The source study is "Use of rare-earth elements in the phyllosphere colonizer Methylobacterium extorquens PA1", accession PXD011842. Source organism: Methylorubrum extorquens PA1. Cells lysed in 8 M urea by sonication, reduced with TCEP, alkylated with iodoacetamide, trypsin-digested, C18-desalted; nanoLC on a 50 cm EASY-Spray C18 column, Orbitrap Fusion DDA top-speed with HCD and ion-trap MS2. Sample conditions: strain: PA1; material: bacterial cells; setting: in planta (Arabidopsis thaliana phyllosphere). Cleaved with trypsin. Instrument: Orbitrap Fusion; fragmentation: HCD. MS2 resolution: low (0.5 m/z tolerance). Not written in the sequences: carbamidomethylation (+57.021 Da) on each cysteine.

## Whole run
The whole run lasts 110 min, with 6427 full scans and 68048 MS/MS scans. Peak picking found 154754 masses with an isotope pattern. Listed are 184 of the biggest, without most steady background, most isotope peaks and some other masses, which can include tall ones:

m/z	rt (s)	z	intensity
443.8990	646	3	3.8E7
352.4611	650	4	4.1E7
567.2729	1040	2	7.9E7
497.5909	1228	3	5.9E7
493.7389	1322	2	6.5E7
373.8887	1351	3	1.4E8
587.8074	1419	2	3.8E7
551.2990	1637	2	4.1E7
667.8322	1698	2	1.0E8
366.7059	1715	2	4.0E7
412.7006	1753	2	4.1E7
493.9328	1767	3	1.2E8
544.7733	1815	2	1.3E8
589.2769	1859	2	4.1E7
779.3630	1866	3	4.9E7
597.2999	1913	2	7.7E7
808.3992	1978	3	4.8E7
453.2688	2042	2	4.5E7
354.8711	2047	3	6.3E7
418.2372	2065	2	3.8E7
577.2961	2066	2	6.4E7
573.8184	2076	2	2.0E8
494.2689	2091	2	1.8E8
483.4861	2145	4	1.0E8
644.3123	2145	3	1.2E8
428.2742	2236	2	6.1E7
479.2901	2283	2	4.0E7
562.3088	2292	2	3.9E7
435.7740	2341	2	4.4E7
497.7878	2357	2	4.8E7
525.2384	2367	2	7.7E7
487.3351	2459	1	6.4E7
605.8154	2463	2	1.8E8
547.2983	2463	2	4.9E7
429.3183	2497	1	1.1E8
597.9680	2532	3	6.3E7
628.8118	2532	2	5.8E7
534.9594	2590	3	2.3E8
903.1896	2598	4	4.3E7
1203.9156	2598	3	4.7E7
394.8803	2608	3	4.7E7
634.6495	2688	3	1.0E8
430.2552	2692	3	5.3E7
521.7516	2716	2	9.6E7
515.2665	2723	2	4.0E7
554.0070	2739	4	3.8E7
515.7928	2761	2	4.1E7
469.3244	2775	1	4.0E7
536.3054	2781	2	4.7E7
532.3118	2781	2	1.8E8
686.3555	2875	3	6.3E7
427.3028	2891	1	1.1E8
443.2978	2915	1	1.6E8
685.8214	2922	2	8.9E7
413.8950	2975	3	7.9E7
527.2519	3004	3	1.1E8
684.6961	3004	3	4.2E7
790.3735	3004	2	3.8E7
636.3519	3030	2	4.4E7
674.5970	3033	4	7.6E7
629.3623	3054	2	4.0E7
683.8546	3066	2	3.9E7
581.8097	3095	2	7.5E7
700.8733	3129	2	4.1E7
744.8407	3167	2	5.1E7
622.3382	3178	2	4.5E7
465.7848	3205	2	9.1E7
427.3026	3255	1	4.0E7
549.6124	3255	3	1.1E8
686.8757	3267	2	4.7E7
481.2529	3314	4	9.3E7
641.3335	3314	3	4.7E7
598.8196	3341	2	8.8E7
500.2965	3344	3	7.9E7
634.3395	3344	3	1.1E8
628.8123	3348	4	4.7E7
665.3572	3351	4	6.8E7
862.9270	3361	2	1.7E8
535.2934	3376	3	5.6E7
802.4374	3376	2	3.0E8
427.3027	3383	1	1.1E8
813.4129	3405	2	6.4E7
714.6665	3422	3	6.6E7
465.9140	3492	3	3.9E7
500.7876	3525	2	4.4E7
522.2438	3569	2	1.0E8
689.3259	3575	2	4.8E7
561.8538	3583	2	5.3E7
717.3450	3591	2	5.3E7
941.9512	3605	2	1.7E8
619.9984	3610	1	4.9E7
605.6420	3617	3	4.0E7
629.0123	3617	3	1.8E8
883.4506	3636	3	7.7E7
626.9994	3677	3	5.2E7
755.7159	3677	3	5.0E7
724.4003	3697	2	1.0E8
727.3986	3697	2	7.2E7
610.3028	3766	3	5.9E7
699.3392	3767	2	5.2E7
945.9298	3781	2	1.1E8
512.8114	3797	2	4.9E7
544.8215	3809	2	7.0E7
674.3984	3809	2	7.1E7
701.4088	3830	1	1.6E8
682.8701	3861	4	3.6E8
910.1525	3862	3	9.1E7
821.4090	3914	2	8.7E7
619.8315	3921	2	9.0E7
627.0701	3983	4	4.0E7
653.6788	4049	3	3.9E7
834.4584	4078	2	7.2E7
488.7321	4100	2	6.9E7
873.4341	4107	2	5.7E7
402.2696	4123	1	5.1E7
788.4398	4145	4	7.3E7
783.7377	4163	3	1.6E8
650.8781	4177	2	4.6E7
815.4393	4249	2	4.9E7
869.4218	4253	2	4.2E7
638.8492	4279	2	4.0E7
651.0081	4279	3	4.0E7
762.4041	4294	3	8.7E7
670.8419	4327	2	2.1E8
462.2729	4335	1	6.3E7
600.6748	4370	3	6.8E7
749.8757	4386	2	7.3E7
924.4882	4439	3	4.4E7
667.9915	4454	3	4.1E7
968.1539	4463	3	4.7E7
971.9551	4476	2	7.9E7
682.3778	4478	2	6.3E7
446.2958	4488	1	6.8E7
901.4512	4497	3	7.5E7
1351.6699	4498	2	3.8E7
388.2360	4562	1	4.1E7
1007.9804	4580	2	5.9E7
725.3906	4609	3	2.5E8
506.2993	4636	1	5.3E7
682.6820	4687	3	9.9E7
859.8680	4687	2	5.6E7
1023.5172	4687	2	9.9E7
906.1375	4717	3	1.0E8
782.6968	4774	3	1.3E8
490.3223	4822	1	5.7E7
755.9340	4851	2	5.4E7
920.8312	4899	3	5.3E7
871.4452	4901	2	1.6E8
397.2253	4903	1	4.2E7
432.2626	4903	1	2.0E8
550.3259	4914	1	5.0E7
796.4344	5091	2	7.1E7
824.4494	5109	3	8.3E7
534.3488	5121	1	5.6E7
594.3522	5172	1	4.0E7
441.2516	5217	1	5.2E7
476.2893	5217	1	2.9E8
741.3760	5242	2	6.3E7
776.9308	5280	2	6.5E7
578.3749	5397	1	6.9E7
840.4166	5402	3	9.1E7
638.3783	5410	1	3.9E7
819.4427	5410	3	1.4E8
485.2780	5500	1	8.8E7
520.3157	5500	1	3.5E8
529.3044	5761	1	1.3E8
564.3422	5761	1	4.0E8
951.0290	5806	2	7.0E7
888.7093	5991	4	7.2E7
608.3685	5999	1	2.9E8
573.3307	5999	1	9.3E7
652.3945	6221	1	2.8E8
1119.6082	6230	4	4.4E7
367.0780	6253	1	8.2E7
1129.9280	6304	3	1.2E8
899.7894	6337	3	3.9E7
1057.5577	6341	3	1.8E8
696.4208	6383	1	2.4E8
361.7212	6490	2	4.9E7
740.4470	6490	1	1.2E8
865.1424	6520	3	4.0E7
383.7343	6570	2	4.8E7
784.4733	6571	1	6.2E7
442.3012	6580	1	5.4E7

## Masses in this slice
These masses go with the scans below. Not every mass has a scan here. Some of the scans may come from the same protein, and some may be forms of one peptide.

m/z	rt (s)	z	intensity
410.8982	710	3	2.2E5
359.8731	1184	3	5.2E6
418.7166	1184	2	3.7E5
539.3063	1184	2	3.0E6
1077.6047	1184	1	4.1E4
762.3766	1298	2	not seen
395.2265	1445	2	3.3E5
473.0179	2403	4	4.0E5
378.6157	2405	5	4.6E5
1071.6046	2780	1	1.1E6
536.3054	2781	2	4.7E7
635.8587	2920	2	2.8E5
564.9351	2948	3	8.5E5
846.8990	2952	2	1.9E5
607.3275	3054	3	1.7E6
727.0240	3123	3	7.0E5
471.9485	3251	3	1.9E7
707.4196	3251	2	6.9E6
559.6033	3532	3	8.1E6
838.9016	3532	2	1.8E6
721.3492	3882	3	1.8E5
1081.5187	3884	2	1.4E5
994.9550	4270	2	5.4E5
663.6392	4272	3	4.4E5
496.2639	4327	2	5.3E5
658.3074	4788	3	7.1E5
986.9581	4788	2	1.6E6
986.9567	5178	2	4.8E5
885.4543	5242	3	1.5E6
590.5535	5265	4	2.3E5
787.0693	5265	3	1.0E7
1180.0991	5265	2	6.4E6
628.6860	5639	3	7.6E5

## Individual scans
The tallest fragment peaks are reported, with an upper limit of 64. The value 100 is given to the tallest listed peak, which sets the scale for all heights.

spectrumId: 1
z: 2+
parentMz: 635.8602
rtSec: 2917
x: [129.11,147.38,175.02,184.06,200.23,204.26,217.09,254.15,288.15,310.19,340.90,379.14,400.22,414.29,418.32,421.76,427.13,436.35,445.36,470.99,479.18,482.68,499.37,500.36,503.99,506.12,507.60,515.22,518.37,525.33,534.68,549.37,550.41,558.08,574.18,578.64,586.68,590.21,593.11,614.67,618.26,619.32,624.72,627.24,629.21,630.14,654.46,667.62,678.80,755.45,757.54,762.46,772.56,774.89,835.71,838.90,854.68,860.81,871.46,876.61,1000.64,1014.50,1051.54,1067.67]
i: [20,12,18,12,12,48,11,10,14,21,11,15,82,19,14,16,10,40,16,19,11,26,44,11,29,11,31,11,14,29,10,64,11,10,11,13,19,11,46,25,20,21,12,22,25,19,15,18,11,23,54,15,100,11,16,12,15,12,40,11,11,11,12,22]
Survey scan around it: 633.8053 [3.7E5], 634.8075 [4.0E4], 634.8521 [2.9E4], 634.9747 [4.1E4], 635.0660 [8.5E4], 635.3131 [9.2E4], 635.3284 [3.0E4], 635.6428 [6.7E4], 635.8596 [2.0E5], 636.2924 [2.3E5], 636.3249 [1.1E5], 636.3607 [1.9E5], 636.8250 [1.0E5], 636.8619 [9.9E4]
Best match: no reliable match

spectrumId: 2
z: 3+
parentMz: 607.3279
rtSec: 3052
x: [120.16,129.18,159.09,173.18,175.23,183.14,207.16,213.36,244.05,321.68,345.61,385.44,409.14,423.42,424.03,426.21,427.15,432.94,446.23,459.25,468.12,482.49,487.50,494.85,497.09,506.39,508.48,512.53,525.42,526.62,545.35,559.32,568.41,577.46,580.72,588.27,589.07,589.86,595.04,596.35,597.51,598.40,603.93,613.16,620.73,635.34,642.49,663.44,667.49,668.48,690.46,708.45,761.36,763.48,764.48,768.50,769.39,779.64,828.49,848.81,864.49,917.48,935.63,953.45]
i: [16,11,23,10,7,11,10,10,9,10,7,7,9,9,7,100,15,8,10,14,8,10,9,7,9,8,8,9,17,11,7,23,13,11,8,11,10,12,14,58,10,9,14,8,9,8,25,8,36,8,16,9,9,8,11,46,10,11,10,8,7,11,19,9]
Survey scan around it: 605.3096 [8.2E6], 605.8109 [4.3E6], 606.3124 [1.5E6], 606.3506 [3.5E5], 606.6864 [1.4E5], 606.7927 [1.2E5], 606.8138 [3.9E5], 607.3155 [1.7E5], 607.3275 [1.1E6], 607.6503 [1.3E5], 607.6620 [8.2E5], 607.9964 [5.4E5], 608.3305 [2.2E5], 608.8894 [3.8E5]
Best match: ETGVHLAASSVTAAVPGPR
Probability: 0.99
Protein: Putative ubiquinone biosynthesis hydroxylase/monooxygenase (TK0001_3840, A0A2N9AT22, Methylorubrum extorquens)
Labelled peaks:
  175.23 y1+
  426.21 y4+
  427.15 y4+ isotope
  506.39 b5-H2O+
  525.42 y5+
  577.46 b12++
  596.35 y6+
  597.51 y6+ isotope
  613.16 b13++
  667.49 y7+
  668.48 y7+ isotope
  690.46 b7-H2O+
  708.45 b7+
  768.50 y8+
  769.39 y8+ isotope
  779.64 b8+
  953.45 b10+

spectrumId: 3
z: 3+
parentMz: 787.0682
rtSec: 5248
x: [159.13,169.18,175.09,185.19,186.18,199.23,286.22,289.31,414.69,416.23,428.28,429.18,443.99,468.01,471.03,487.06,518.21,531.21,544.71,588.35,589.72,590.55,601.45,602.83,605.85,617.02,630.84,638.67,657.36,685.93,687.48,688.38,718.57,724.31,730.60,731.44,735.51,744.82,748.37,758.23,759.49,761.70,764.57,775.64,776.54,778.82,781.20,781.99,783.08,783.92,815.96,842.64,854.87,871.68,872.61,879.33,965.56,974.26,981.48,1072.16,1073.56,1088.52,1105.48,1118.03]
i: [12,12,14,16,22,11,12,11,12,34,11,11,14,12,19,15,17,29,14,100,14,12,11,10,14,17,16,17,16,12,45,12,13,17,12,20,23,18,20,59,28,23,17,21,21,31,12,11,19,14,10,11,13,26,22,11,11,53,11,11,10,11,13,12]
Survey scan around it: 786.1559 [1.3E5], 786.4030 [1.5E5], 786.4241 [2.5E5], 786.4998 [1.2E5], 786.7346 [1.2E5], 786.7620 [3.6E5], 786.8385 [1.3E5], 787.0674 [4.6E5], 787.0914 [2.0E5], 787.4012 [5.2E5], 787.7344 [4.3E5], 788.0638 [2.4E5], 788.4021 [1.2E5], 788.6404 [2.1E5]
Best match: NFGQEAEVTEVGQVLAVGDGIAR
Probability: 0.90
Protein: ATP synthase subunit alpha (atpA, A9W2R3, Methylorubrum extorquens)
Labelled peaks:
  175.09 y1+
  416.23 y4+
  531.21 y5+
  588.35 y6+
  602.83 b11++
  687.48 y7+
  688.38 y7+ isotope
  744.82 b14++
  758.23 y8+
  781.20 precursor-H2O+++
  871.68 y9+
  1088.52 b10-NH3+
  1105.48 b10+

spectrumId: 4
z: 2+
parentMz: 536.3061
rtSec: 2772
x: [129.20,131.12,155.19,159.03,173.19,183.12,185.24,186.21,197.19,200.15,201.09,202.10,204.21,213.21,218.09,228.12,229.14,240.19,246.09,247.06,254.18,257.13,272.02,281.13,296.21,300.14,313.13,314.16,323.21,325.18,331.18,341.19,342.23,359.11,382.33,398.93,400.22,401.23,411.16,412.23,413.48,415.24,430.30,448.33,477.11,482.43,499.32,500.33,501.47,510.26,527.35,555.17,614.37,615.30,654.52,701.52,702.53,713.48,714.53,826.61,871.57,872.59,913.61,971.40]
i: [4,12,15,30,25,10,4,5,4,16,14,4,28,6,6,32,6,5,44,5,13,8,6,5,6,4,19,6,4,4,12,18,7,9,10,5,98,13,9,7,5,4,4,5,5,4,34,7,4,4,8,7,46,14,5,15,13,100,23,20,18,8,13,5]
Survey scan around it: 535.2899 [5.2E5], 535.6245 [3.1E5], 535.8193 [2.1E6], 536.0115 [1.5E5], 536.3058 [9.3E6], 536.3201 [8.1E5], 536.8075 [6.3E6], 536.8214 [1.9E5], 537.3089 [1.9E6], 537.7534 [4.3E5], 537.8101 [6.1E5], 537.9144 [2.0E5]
Best match: TGSIVDVPVGK
Probability: 0.99
Protein: ATP synthase subunit alpha (atpA, A9W2R3, Methylorubrum extorquens)
Labelled peaks:
  129.20 y1-H2O+
  131.12 a2+
  159.03 b2+
  186.21 y2-H2O+
  204.21 y2+
  218.09 a3+
  228.12 b3-H2O+
  246.09 b3+
  331.18 a4+
  341.19 b4-H2O+
  359.11 b4+
  382.33 y4-H2O+
  400.22 y4+
  401.23 y4+ isotope
  430.30 a5+
  482.43 y5-NH3+
  499.32 y5+
  500.33 y5+ isotope
  527.35 precursor-H2O++
  555.17 b6-H2O+
  614.37 y6+
  615.30 y6+ isotope
  713.48 y7+
  714.53 y7+ isotope
  826.61 y8+
  913.61 y9+

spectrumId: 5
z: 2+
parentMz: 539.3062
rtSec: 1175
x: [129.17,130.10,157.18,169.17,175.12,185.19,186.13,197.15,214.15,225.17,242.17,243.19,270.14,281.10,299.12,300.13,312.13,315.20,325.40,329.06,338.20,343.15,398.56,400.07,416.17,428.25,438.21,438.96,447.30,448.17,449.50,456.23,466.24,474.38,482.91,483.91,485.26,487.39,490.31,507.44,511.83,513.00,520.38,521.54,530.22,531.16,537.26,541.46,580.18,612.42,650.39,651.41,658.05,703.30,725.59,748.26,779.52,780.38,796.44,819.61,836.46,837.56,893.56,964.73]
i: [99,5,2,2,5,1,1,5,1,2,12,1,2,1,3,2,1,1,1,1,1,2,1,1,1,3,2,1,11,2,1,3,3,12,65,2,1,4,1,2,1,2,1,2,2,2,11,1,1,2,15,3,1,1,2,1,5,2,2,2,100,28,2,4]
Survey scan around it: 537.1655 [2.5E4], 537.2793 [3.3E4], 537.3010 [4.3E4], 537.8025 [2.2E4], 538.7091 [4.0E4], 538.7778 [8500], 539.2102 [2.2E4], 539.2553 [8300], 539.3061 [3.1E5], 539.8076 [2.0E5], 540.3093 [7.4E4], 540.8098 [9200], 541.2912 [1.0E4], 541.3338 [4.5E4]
Best match: IKGELAQYR
Probability: 0.99
Protein: ATP synthase subunit alpha (atpA, A9W2R3, Methylorubrum extorquens)
Labelled peaks:
  175.12 y1+
  242.17 b2+
  299.12 b3+
  428.25 b4+
  466.24 y3+
  482.91 y8++
  530.22 precursor-H2O++
  537.26 y4+
  612.42 b6+
  650.39 y5+
  651.41 y5+ isotope
  779.52 y6+
  780.38 y6+ isotope
  836.46 y7+
  837.56 y7+ isotope

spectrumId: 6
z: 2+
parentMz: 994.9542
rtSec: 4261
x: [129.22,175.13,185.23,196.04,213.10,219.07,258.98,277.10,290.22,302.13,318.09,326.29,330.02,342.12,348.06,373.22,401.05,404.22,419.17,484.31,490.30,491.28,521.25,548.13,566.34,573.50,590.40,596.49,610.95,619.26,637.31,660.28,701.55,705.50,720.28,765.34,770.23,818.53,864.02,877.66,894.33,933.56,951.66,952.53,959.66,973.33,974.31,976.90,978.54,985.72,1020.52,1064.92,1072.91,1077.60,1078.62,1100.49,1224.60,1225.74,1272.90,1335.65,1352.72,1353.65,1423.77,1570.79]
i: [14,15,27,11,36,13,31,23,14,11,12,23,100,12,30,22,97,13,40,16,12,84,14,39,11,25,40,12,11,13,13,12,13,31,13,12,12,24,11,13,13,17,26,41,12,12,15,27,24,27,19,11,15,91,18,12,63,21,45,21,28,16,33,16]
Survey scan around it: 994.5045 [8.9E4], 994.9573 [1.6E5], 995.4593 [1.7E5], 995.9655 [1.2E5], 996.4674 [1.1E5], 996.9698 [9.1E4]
Best match: EM(ox)AAFAQFGSDLDVSTQR
Probability: 0.99
Protein: ATP synthase subunit alpha (atpA, A9W2R3, Methylorubrum extorquens)
Labelled peaks:
  175.13 y1+
  277.10 b2+
  348.06 b3+
  404.22 y3+
  419.17 b4+
  491.28 y4+
  566.34 b5+
  590.40 y5+
  619.26 b6-H2O+
  637.31 b6+
  705.50 y6+
  765.34 b7+
  818.53 y7+
  933.56 y8+
  1020.52 y9+
  1077.60 y10+
  1078.62 y10+ isotope
  1224.60 y11+
  1225.74 y11+ isotope
  1335.65 y12-NH3+
  1352.72 y12+
  1353.65 y12+ isotope
  1423.77 y13+
  1570.79 y14+

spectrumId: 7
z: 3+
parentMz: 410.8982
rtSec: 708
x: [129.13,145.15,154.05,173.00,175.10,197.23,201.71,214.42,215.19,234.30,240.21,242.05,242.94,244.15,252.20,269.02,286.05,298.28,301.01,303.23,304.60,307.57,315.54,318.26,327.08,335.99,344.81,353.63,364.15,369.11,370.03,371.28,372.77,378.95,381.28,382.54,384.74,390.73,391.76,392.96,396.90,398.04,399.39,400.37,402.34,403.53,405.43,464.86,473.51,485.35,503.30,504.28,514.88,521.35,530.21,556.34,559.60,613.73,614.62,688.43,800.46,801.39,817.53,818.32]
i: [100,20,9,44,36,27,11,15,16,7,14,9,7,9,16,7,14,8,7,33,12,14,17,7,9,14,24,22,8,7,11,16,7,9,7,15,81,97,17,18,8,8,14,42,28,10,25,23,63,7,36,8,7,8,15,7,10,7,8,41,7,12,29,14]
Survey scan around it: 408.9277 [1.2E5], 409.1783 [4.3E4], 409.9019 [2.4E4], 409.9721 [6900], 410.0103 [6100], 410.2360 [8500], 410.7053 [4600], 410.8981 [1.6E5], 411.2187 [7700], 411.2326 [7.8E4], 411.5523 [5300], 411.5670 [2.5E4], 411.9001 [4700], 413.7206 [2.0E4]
Best match: (carb)-EIKEGQTVKR
Probability: 0.85
Protein: ATP synthase subunit alpha (atpA, A9W2R3, Methylorubrum extorquens)
Labelled peaks:
  145.15 a1+
  173.00 b1+
  175.10 y1+
  201.71 y3++
  252.20 y4++
  303.23 y2+
  344.81 y6++
  400.37 y7-H2O++
  402.34 y3+
  403.53 y3+ isotope
  464.86 b8++
  473.51 y8++
  485.35 y4-H2O+
  503.30 y4+
  504.28 y4+ isotope
  688.43 y6+
  800.46 y7-NH3+
  817.53 y7+

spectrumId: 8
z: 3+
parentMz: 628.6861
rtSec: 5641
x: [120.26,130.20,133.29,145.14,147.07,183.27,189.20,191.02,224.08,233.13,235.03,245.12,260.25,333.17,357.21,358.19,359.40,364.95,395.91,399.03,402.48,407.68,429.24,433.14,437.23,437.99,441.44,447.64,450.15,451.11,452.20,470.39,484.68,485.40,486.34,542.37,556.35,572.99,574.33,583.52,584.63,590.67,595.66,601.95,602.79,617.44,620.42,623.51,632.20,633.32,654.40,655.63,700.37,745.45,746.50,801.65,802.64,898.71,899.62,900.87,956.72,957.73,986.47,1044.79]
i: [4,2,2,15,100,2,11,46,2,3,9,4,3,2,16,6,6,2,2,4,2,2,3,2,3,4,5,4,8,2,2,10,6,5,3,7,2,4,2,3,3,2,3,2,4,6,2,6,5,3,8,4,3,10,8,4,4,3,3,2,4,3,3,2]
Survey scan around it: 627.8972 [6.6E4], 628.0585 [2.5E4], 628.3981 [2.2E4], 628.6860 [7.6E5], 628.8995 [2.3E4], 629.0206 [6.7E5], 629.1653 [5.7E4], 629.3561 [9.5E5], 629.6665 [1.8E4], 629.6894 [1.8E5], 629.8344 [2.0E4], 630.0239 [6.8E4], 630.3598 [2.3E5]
Best match: AFEHFLPSGPFAILPLK
Probability: 0.99
Protein: Putative ubiquinone biosynthesis hydroxylase/monooxygenase (TK0001_3840, A0A2N9AT22, Methylorubrum extorquens)
Labelled peaks:
  147.07 y1+
  191.02 a2+
  260.25 y2+
  357.21 y3+
  450.15 y8++
  470.39 y4+
  542.37 b10++
  583.52 y5+
  632.20 b5+
  654.40 y6+
  700.37 y13++
  745.45 b6+
  986.47 b9+

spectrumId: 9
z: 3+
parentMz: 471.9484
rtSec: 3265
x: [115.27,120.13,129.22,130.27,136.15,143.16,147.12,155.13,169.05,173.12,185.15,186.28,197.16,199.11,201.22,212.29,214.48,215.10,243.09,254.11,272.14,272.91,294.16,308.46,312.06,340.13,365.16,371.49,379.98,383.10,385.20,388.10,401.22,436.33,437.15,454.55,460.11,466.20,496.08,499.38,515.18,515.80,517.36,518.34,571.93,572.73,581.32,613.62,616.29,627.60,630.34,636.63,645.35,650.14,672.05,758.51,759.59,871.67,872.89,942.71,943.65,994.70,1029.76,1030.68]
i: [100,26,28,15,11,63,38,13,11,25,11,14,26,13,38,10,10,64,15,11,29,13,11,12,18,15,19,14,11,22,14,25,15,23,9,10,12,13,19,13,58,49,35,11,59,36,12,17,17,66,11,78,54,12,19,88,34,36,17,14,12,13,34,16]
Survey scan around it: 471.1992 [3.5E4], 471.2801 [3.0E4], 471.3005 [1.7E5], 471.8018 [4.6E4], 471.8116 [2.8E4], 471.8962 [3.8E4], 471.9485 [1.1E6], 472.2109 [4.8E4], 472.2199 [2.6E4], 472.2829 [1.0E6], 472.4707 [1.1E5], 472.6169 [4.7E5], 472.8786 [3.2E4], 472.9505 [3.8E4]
Best match: AAEISAILKEQIK
Probability: 0.99
Protein: ATP synthase subunit alpha (atpA, A9W2R3, Methylorubrum extorquens)
Labelled peaks:
  143.16 b2+
  147.12 y1+
  254.11 b3-H2O+
  272.14 b3+
  379.98 y6++
  385.20 b4+
  436.33 y7++
  466.20 precursor-H2O+++
  515.18 y9++
  517.36 y4+
  518.34 y4+ isotope
  571.93 y10++
  636.63 y11++
  645.35 y5+
  672.05 y12++
  758.51 y6+
  759.59 y6+ isotope
  871.67 y7+
  942.71 y8+
  1029.76 y9+
  1030.68 y9+ isotope

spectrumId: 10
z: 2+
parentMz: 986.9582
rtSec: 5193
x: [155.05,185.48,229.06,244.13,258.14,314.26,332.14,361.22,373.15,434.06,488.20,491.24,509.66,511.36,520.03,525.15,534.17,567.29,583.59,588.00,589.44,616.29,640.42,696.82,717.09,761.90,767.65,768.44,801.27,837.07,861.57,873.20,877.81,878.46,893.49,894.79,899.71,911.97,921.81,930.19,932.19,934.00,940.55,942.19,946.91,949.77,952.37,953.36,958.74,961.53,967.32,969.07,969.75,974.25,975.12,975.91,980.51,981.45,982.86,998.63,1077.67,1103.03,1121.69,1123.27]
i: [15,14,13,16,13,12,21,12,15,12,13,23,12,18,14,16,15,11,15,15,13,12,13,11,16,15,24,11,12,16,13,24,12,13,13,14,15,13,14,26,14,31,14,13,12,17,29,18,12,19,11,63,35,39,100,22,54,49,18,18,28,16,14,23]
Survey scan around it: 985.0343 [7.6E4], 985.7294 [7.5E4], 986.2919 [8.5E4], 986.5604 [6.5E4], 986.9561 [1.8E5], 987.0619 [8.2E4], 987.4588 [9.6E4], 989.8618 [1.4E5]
Against scan 6, this peptide measures about 15.99 Da lighter. The peaks in common include scan 6's y4+ and y10+. Moved by the same mass: that scan's b3+ to 332.14.
Best match: EMAAFAQFGSDLDVSTQR
Probability: 0.60
Protein: ATP synthase subunit alpha (atpA, A9W2R3, Methylorubrum extorquens), if the peptide is right
Labelled peaks:
  314.26 b3-H2O+
  332.14 b3+
  491.24 y4+
  878.46 b8-H2O+
  1077.67 y10+

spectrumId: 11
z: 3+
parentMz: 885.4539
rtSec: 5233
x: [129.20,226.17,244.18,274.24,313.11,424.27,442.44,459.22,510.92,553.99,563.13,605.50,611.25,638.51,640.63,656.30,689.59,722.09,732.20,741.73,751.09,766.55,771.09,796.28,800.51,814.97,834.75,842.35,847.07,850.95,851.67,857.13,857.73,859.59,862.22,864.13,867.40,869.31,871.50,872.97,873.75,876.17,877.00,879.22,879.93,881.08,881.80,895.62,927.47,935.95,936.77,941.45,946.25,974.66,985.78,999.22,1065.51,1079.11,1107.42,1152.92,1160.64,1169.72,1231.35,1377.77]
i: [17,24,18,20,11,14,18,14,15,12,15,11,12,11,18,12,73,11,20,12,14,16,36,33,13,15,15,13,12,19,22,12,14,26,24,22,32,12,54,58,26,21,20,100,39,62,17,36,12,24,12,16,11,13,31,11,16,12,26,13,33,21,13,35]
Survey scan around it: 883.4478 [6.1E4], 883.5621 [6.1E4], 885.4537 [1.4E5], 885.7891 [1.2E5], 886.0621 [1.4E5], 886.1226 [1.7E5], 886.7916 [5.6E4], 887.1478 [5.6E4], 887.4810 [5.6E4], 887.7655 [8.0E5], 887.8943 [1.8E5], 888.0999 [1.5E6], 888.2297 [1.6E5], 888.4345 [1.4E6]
Best match: EAAGIGWVGWSYPQSGIVATIQHAR
Probability: 0.99
Protein: Putative ubiquinone biosynthesis hydroxylase/monooxygenase (TK0001_3840, A0A2N9AT22, Methylorubrum extorquens)
Labelled peaks:
  244.18 a3+
  424.27 b5-H2O+
  605.50 y16+++
  689.59 y13++
  771.09 y14++
  796.28 y7+
  871.50 b17-H2O++
  895.62 y8+
  935.95 y17++
  985.78 y18++
  1065.51 y10+
  1107.42 y20++
  1377.77 y13+

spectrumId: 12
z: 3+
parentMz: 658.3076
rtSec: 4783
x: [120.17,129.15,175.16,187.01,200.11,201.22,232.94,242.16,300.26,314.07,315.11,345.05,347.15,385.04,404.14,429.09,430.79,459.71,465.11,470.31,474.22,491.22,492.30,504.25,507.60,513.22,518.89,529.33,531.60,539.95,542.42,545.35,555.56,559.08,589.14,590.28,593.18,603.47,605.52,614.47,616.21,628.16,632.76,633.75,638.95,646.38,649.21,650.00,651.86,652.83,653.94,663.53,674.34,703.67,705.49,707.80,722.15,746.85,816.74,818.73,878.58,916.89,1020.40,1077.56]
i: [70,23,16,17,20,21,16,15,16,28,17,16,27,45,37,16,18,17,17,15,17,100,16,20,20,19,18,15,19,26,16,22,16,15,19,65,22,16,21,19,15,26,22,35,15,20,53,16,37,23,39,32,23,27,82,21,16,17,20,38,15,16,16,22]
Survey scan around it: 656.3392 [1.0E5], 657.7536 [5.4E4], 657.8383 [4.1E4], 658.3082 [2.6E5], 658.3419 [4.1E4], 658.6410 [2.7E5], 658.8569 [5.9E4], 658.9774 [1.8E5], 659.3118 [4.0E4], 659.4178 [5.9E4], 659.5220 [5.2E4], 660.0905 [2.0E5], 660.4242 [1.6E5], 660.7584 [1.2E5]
Against scan 6, this peptide measures about 15.99 Da lighter. The peaks in common include scan 6's y1+, y3+, y4+, y5+, y6+, y7+, y9+ and y10+.
Best match: EMAAFAQFGSDLDVSTQR
Probability: 0.90
Protein: ATP synthase subunit alpha (atpA, A9W2R3, Methylorubrum extorquens)
Labelled peaks:
  120.17 Imm-F
  175.16 y1+
  314.07 b3-H2O+
  404.14 y3+
  474.22 y4-NH3+
  491.22 y4+
  492.30 y4+ isotope
  590.28 y5+
  705.49 y6+
  818.73 y7+
  1020.40 y9+
  1077.56 y10+

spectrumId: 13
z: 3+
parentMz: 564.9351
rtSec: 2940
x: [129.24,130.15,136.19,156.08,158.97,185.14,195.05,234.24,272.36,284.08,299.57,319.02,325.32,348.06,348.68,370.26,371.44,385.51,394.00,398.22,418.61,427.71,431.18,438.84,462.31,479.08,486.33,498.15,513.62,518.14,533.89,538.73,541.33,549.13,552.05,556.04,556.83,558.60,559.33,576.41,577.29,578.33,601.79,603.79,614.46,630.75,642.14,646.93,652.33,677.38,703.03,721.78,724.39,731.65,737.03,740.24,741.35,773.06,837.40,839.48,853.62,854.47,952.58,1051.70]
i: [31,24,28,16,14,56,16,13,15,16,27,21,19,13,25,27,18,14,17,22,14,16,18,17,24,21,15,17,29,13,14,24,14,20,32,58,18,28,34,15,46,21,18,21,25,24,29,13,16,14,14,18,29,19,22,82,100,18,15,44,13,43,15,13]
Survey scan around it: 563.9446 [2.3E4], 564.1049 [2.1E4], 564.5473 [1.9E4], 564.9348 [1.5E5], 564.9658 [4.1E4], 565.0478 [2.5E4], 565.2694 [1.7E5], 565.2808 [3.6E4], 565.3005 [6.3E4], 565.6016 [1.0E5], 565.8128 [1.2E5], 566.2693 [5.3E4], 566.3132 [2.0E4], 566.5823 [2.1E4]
Best match: DNGM(ox)HAVIVYDDLSK
Probability: 0.99
Protein: ATP synthase subunit alpha (atpA, A9W2R3, Methylorubrum extorquens)
Labelled peaks:
  129.24 y1-H2O+
  136.19 Imm-Y
  234.24 y2+
  427.71 b8++
  462.31 y4+
  577.29 y5+
  578.33 y5+ isotope
  740.24 y6+
  741.35 b7+
  839.48 y7+
  854.47 b8+
  952.58 y8+
  1051.70 y9+

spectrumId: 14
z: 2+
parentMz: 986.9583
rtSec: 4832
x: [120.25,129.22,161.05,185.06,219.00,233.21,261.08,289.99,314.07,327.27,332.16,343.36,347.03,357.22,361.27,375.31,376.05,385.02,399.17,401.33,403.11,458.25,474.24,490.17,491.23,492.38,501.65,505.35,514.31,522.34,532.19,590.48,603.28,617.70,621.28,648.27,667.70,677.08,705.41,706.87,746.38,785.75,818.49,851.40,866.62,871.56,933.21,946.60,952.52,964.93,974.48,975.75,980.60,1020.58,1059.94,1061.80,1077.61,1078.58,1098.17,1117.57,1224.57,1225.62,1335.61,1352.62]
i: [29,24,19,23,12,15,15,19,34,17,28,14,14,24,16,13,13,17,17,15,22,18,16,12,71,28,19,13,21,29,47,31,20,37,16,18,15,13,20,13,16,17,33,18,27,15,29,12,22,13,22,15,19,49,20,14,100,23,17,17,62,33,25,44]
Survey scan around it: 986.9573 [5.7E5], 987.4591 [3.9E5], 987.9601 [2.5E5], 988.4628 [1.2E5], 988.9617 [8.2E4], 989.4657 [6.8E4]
The same neutral mass as scan 12, at another charge. Shared peaks include scan 12's y4+, y5+, y6+, y7+, y9+ and y10+.
Best match: EMAAFAQFGSDLDVSTQR
Probability: 0.99
Protein: ATP synthase subunit alpha (atpA, A9W2R3, Methylorubrum extorquens)
Labelled peaks:
  120.25 Imm-F
  233.21 a2+
  261.08 b2+
  314.07 b3-H2O+
  332.16 b3+
  375.31 a4+
  385.02 b4-H2O+
  403.11 b4+
  474.24 y4-NH3+
  491.23 y4+
  492.38 y4+ isotope
  522.34 a5+
  532.19 b5-H2O+
  590.48 y5+
  603.28 b6-H2O+
  621.28 b6+
  677.08 y12++
  705.41 y6+
  818.49 y7+
  1020.58 y9+
  1077.61 y10+
  1078.58 y10+ isotope
  1224.57 y11+
  1225.62 y11+ isotope
  1335.61 y12-NH3+
  1352.62 y12+

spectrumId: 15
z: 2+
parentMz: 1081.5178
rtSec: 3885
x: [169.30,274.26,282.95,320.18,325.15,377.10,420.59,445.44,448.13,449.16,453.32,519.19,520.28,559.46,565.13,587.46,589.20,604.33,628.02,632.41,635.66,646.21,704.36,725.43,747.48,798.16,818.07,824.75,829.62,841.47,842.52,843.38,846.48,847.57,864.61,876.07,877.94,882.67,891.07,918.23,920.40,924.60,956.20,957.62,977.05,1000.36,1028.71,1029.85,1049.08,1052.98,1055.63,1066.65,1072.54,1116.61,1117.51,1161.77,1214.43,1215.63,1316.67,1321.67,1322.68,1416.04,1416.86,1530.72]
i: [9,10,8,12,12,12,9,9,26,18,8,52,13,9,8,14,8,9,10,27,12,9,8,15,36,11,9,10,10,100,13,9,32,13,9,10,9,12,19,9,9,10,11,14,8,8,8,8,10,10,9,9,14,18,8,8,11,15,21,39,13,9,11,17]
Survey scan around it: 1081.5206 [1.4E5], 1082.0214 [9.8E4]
Best match: (pyro)-QAHGAALDVTVCDPGLEAGAAR
Probability: 0.99
Protein: a variant or close relative of Putative ubiquinone biosynthesis hydroxylase/monooxygenase (TK0001_3840, A0A2N9AT22, Methylorubrum extorquens)
Labelled peaks:
  320.18 b3+
  377.10 b4+
  445.44 y5+
  448.13 b5+
  519.19 b6+
  520.28 b6+ isotope
  604.33 a7+
  632.41 b7+
  747.48 b8+
  841.47 y9+
  842.52 y9+ isotope
  846.48 b9+
  847.57 b9+ isotope
  1028.71 b11-H2O+
  1072.54 precursor-H2O++
  1116.61 y11+
  1117.51 y11+ isotope
  1215.63 y12+
  1316.67 y13+
  1321.67 b13+
  1322.68 b13+ isotope
  1530.72 y15+

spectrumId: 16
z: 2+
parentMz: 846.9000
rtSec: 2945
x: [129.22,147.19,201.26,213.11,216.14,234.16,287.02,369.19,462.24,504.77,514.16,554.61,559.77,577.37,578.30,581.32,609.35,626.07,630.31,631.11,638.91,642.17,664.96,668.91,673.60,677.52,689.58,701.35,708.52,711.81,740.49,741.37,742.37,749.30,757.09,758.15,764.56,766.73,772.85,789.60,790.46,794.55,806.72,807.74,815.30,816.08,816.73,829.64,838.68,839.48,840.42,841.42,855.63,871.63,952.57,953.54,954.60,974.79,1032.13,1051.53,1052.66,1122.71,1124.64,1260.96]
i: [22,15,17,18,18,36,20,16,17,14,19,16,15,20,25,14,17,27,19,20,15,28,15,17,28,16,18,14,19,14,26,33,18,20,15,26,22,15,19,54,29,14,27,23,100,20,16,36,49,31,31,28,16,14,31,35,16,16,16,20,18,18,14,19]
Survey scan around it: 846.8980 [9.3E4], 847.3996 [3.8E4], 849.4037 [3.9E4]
Same neutral mass as scan 13, at another charge and at about the same time. Shared peaks include scan 13's b7+, y2+, y4+, y5+, y6+, y7+, y8+ and y9+.
Best match: DNGM(ox)HAVIVYDDLSK
Probability: 0.99
Protein: ATP synthase subunit alpha (atpA, A9W2R3, Methylorubrum extorquens)
Labelled peaks:
  129.22 y1-H2O+
  147.19 y1+
  213.11 b2-NH3+
  234.16 y2+
  287.02 b3+
  462.24 y4+
  577.37 y5+
  642.17 b6+
  740.49 y6+
  741.37 b7+
  742.37 b7+ isotope
  789.60 y14++
  839.48 y7+
  952.57 y8+
  953.54 b9+
  954.60 b9+ isotope
  1051.53 y9+
  1122.71 y10+

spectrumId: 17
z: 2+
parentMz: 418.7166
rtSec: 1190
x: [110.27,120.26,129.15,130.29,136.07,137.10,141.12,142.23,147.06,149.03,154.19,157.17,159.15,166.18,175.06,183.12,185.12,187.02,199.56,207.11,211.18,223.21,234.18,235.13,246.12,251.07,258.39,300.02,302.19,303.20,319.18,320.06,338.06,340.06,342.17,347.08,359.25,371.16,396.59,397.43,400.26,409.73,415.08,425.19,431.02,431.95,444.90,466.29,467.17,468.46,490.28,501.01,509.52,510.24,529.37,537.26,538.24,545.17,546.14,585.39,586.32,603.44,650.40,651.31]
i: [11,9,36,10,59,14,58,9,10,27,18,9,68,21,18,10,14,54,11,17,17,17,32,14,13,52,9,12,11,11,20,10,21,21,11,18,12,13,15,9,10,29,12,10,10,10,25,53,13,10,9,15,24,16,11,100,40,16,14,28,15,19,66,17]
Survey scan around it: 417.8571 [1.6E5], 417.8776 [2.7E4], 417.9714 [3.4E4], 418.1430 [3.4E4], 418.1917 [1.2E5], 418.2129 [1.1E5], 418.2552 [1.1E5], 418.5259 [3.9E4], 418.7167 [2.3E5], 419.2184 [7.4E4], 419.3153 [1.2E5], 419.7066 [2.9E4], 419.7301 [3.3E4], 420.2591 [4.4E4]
Against scan 5, the neutral mass is about 241.18 Da lighter. Recurring here: that scan's y1+, y3+, y4+ and y5+. Moved by the same mass: that scan's b4+ to 187.02 (b2+ here), b6+ to 371.16 (b4+ here).
Best match: GELAQYR
Probability: 0.75
Protein: ATP synthase subunit alpha (atpA, A9W2R3, Methylorubrum extorquens), if the peptide is right
Labelled peaks:
  136.07 Imm-Y
  159.15 a2+
  175.06 y1+
  187.02 b2+
  338.06 y2+
  371.16 b4+
  409.73 precursor-H2O++
  466.29 y3+
  467.17 y3+ isotope
  537.26 y4+
  538.24 y4+ isotope
  650.40 y5+
  651.31 y5+ isotope

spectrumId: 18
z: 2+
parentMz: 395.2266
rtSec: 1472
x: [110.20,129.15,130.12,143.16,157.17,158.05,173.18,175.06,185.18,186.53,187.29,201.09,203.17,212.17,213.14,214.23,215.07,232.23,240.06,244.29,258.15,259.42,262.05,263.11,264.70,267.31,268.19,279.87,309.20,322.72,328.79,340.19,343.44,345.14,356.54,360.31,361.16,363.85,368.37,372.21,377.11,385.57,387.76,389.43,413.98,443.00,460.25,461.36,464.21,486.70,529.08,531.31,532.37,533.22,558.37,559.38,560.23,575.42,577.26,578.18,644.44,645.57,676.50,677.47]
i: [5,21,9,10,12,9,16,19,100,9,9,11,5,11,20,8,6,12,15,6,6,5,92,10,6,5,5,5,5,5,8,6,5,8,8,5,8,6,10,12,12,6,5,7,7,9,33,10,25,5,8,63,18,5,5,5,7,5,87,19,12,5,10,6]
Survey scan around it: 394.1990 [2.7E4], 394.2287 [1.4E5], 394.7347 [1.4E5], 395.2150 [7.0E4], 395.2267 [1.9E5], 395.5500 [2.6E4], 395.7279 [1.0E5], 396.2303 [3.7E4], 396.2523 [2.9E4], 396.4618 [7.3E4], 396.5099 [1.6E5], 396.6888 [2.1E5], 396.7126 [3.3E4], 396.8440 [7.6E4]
Best match: LVISDSR
Probability: 0.95
Protein: Putative ubiquinone biosynthesis hydroxylase/monooxygenase (TK0001_3840, A0A2N9AT22, Methylorubrum extorquens)
Labelled peaks:
  157.17 y1-H2O+
  175.06 y1+
  185.18 a2+
  213.14 b2+
  262.05 y2+
  377.11 y3+
  464.21 y4+
  560.23 y5-NH3+
  577.26 y5+
  578.18 y5+ isotope

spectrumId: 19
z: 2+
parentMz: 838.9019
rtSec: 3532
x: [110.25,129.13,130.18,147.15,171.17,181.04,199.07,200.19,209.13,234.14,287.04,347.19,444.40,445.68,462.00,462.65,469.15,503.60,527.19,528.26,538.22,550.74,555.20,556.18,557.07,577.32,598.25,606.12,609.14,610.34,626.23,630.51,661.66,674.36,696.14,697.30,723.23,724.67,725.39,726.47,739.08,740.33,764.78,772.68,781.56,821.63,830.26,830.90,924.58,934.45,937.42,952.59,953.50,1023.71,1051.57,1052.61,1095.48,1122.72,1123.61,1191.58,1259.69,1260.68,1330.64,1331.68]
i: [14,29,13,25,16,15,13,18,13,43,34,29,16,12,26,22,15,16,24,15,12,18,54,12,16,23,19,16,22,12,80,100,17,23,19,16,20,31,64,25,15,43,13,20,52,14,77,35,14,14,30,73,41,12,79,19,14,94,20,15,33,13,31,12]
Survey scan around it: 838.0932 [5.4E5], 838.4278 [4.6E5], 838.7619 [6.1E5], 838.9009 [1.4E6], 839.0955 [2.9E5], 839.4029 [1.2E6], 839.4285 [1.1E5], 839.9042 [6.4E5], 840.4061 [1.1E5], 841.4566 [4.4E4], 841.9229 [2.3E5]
Compared with scan 13, the neutral mass is about 15.99 Da lighter. Recurring here: that scan's y2+, y5+, y6+, y8+ and y9+. Moved by the same mass: scan 13's b7+ to 725.39.
Best match: DNGMHAVIVYDDLSK
Probability: 0.99
Protein: ATP synthase subunit alpha (atpA, A9W2R3, Methylorubrum extorquens)
Labelled peaks:
  129.13 y1-H2O+
  147.15 y1+
  234.14 y2+
  287.04 b3+
  347.19 y3+
  527.19 a5+
  538.22 b5-NH3+
  550.74 b10++
  555.20 b5+
  556.18 b5+ isotope
  577.32 y5+
  598.25 a6+
  609.14 b6-NH3+
  626.23 b6+
  630.51 y11++
  696.14 y12++
  723.23 y6-NH3+
  724.67 y13++
  725.39 b7+
  726.47 b7+ isotope
  740.33 y6+
  781.56 y14++
  830.26 precursor-H2O++
  934.45 y8-H2O+
  937.42 b9+
  952.59 y8+
  953.50 y8+ isotope
  1051.57 y9+
  1052.61 y9+ isotope
  1122.72 y10+
  1123.61 y10+ isotope
  1259.69 y11+
  1260.68 y11+ isotope
  1330.64 b12+
  1331.68 b12+ isotope

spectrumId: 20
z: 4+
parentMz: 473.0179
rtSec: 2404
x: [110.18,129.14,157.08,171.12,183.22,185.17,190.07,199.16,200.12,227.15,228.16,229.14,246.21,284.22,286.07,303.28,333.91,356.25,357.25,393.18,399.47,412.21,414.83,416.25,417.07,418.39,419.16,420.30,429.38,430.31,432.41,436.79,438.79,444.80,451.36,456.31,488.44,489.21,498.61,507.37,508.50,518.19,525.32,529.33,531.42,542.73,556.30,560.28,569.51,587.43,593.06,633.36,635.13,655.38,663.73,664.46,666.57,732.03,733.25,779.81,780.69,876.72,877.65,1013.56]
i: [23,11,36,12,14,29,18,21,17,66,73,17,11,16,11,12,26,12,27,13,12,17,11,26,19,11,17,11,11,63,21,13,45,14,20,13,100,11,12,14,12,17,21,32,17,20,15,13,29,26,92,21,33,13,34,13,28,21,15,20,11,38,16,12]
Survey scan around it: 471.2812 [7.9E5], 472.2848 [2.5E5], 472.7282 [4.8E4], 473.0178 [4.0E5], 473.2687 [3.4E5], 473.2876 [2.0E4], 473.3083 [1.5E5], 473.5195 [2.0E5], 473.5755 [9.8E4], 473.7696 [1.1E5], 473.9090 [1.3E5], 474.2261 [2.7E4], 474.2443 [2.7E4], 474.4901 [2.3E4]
Best match: IALEHGPSAHPLHLGLAR
Probability: 0.99
Protein: Putative ubiquinone biosynthesis hydroxylase/monooxygenase (TK0001_3840, A0A2N9AT22, Methylorubrum extorquens)
Labelled peaks:
  110.18 Imm-H
  157.08 a2+ or y1-H2O+
  185.17 b2+
  228.16 y2-H2O+
  246.21 y2+
  333.91 y6++
  416.25 y4+
  438.79 b9++
  488.44 y14+++
  507.37 b10++ or y9++
  529.33 y5+
  593.06 y17+++
  635.13 y12++
  663.73 y13++
  666.57 y6+
  732.03 y14++
  876.72 y8+
  877.65 y8+ isotope
  1013.56 b10+ or y9+

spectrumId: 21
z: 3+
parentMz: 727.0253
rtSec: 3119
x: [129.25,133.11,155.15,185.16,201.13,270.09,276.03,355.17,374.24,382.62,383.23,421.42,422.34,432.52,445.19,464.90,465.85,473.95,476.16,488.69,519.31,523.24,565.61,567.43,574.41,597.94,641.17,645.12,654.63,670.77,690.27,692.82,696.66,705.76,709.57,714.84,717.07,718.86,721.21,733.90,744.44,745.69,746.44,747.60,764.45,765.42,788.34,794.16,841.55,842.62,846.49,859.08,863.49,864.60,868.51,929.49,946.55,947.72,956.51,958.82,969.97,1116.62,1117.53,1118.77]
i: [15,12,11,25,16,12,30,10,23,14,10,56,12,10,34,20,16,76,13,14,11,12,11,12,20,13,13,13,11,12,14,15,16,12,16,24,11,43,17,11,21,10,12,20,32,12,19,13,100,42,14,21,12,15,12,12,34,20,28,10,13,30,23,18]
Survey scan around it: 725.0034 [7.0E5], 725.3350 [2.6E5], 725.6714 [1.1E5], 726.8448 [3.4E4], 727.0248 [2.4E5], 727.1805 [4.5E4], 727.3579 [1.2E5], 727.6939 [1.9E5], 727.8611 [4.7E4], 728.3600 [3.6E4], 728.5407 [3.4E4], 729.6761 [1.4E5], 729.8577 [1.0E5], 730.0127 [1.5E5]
Against scan 15, this peptide measures about 17.03 Da heavier. The peaks in common include scan 15's y5+, y9+ and y11+. Shifted by that mass: scan 15's b8+ to 764.45, b9+ to 863.49.
Best match: QAHGAALDVTVCDPGLEAGAAR
Probability: 0.99
Protein: a variant or close relative of Putative ubiquinone biosynthesis hydroxylase/monooxygenase (TK0001_3840, A0A2N9AT22, Methylorubrum extorquens)
Labelled peaks:
  374.24 y4+
  421.42 y9++
  432.52 b9++
  445.19 y5+
  519.31 b6-NH3+
  574.41 y6+
  709.57 b14-H2O++
  721.21 precursor-H2O+++
  744.44 y8+
  764.45 b8+
  765.42 b8+ isotope
  841.55 y9+
  842.62 y9+ isotope
  846.49 b9-NH3+
  859.08 b17-H2O++
  863.49 b9+
  946.55 b10-H2O+
  947.72 b10-H2O+ isotope
  956.51 y10+
  1116.62 y11+
  1117.53 y11+ isotope

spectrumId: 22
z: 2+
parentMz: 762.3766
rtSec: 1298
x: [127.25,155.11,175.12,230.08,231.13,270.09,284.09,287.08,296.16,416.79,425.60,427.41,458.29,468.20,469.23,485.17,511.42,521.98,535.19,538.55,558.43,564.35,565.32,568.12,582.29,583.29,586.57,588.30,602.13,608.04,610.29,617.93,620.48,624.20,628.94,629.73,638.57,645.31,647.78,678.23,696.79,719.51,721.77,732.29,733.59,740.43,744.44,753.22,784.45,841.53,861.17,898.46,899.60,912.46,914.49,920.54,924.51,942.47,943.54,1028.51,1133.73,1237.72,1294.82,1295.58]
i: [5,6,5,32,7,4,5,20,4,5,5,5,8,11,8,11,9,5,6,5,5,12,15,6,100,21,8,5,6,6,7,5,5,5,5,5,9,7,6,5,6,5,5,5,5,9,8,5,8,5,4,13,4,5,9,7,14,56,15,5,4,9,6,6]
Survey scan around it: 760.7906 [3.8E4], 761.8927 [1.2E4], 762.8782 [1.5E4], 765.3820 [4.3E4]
Best match: ATERQPTGTPPTGPN
Probability: 0.99
Protein: WD-40 repeat protein (Mchl_3070, B7KRH2, Methylorubrum extorquens)
Labelled peaks:
  155.11 b2-H2O+
  230.08 y2+
  270.09 y3-NH3+
  284.09 b3-H2O+
  287.08 y3+
  458.29 b4+
  468.20 y5-NH3+
  485.17 y5+
  511.42 b10-H2O++
  558.43 a5+
  564.35 y6-H2O+
  565.32 y6-NH3+
  582.29 y6+
  583.29 y6+ isotope
  740.43 y8+
  784.45 b7+
  914.49 a9+
  920.54 y10-H2O+
  924.51 b9-H2O+
  942.47 b9+
  943.54 b9+ isotope
  1237.72 b12+
  1294.82 b13+

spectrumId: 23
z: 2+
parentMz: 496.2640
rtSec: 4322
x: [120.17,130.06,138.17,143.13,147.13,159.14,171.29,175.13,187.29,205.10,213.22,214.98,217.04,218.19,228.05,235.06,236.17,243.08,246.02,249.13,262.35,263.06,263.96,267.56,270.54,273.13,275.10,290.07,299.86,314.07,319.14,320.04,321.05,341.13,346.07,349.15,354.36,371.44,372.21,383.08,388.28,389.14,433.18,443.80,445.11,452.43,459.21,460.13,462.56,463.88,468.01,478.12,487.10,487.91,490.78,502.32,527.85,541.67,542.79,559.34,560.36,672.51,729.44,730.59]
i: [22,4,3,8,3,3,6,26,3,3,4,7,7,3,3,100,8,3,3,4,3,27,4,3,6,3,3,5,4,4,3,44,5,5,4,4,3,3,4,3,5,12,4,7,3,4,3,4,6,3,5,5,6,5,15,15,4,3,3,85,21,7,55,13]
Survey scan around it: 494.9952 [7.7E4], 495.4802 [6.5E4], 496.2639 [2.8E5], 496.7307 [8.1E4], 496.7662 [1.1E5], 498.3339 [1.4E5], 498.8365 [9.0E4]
Best match: DFGLGLVDR
Probability: 0.99
Protein: Putative ubiquinone biosynthesis hydroxylase/monooxygenase (TK0001_3840, A0A2N9AT22, Methylorubrum extorquens)
Labelled peaks:
  120.17 Imm-F
  175.13 y1+
  235.06 a2+
  263.06 b2+
  273.13 y2-NH3+
  290.07 y2+
  320.04 b3+
  372.21 y3-NH3+
  389.14 y3+
  433.18 b4+
  502.32 y4+
  559.34 y5+
  560.36 y5+ isotope
  672.51 y6+
  729.44 y7+
  730.59 y7+ isotope

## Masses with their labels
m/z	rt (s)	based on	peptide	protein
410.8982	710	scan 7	(carb)-EIKEGQTVKR	atpA
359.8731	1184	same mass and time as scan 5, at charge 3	IKGELAQYR	atpA
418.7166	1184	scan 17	GELAQYR (uncertain)	atpA, if the peptide is right
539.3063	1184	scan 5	IKGELAQYR	atpA
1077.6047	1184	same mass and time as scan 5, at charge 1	IKGELAQYR	atpA
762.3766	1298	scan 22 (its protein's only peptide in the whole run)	ATERQPTGTPPTGPN	WD-40 repeat protein (B7KRH2) (rests on one peptide)
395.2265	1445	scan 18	LVISDSR	Putative ubiquinone biosynthesis hydroxylase/monooxygenase (A0A2N9AT22)
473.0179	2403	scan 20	IALEHGPSAHPLHLGLAR	Putative ubiquinone biosynthesis hydroxylase/monooxygenase (A0A2N9AT22)
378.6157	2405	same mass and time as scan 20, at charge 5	IALEHGPSAHPLHLGLAR	Putative ubiquinone biosynthesis hydroxylase/monooxygenase (A0A2N9AT22)
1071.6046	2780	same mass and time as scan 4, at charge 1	TGSIVDVPVGK	atpA
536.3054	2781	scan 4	TGSIVDVPVGK	atpA
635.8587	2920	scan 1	not assigned	-
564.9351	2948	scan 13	DNGM(ox)HAVIVYDDLSK	atpA
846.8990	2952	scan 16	DNGM(ox)HAVIVYDDLSK	atpA
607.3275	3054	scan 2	ETGVHLAASSVTAAVPGPR	Putative ubiquinone biosynthesis hydroxylase/monooxygenase (A0A2N9AT22)
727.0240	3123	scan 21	QAHGAALDVTVCDPGLEAGAAR	a variant or close relative of Putative ubiquinone biosynthesis hydroxylase/monooxygenase (A0A2N9AT22)
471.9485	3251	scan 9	AAEISAILKEQIK	atpA
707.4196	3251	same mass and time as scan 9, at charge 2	AAEISAILKEQIK	atpA
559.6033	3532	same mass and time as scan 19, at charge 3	DNGMHAVIVYDDLSK	atpA
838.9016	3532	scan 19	DNGMHAVIVYDDLSK	atpA
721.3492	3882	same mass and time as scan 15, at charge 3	(pyro)-QAHGAALDVTVCDPGLEAGAAR	a variant or close relative of Putative ubiquinone biosynthesis hydroxylase/monooxygenase (A0A2N9AT22)
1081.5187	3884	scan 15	(pyro)-QAHGAALDVTVCDPGLEAGAAR	a variant or close relative of Putative ubiquinone biosynthesis hydroxylase/monooxygenase (A0A2N9AT22)
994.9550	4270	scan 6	EM(ox)AAFAQFGSDLDVSTQR	atpA
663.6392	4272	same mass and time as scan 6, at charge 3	EM(ox)AAFAQFGSDLDVSTQR	atpA
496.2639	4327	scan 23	DFGLGLVDR	Putative ubiquinone biosynthesis hydroxylase/monooxygenase (A0A2N9AT22)
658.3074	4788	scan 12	EMAAFAQFGSDLDVSTQR	atpA
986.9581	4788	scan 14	EMAAFAQFGSDLDVSTQR	atpA
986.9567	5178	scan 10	EMAAFAQFGSDLDVSTQR (uncertain)	atpA, if the peptide is right
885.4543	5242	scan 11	EAAGIGWVGWSYPQSGIVATIQHAR	Putative ubiquinone biosynthesis hydroxylase/monooxygenase (A0A2N9AT22)
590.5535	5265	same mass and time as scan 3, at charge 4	NFGQEAEVTEVGQVLAVGDGIAR	atpA
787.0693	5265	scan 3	NFGQEAEVTEVGQVLAVGDGIAR	atpA
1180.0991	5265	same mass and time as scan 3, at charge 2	NFGQEAEVTEVGQVLAVGDGIAR	atpA
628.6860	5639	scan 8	AFEHFLPSGPFAILPLK	Putative ubiquinone biosynthesis hydroxylase/monooxygenase (A0A2N9AT22)

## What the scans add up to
- Scans 2, 8, 11, 15, 18, 20, 21 and 23: 7 peptides of Putative ubiquinone biosynthesis hydroxylase/monooxygenase (TK0001_3840, A0A2N9AT22, Methylorubrum extorquens) or of its close relatives.
- Scans 3, 4, 5, 6, 7, 9, 12, 13, 14, 16 and 19: 7 peptides of ATP synthase subunit alpha (atpA, A9W2R3, Methylorubrum extorquens). These scans cover residues 5-40, 81-101, 259-273 and 390-416 of its 509 residues. Scans 10 and 17 may belong here too.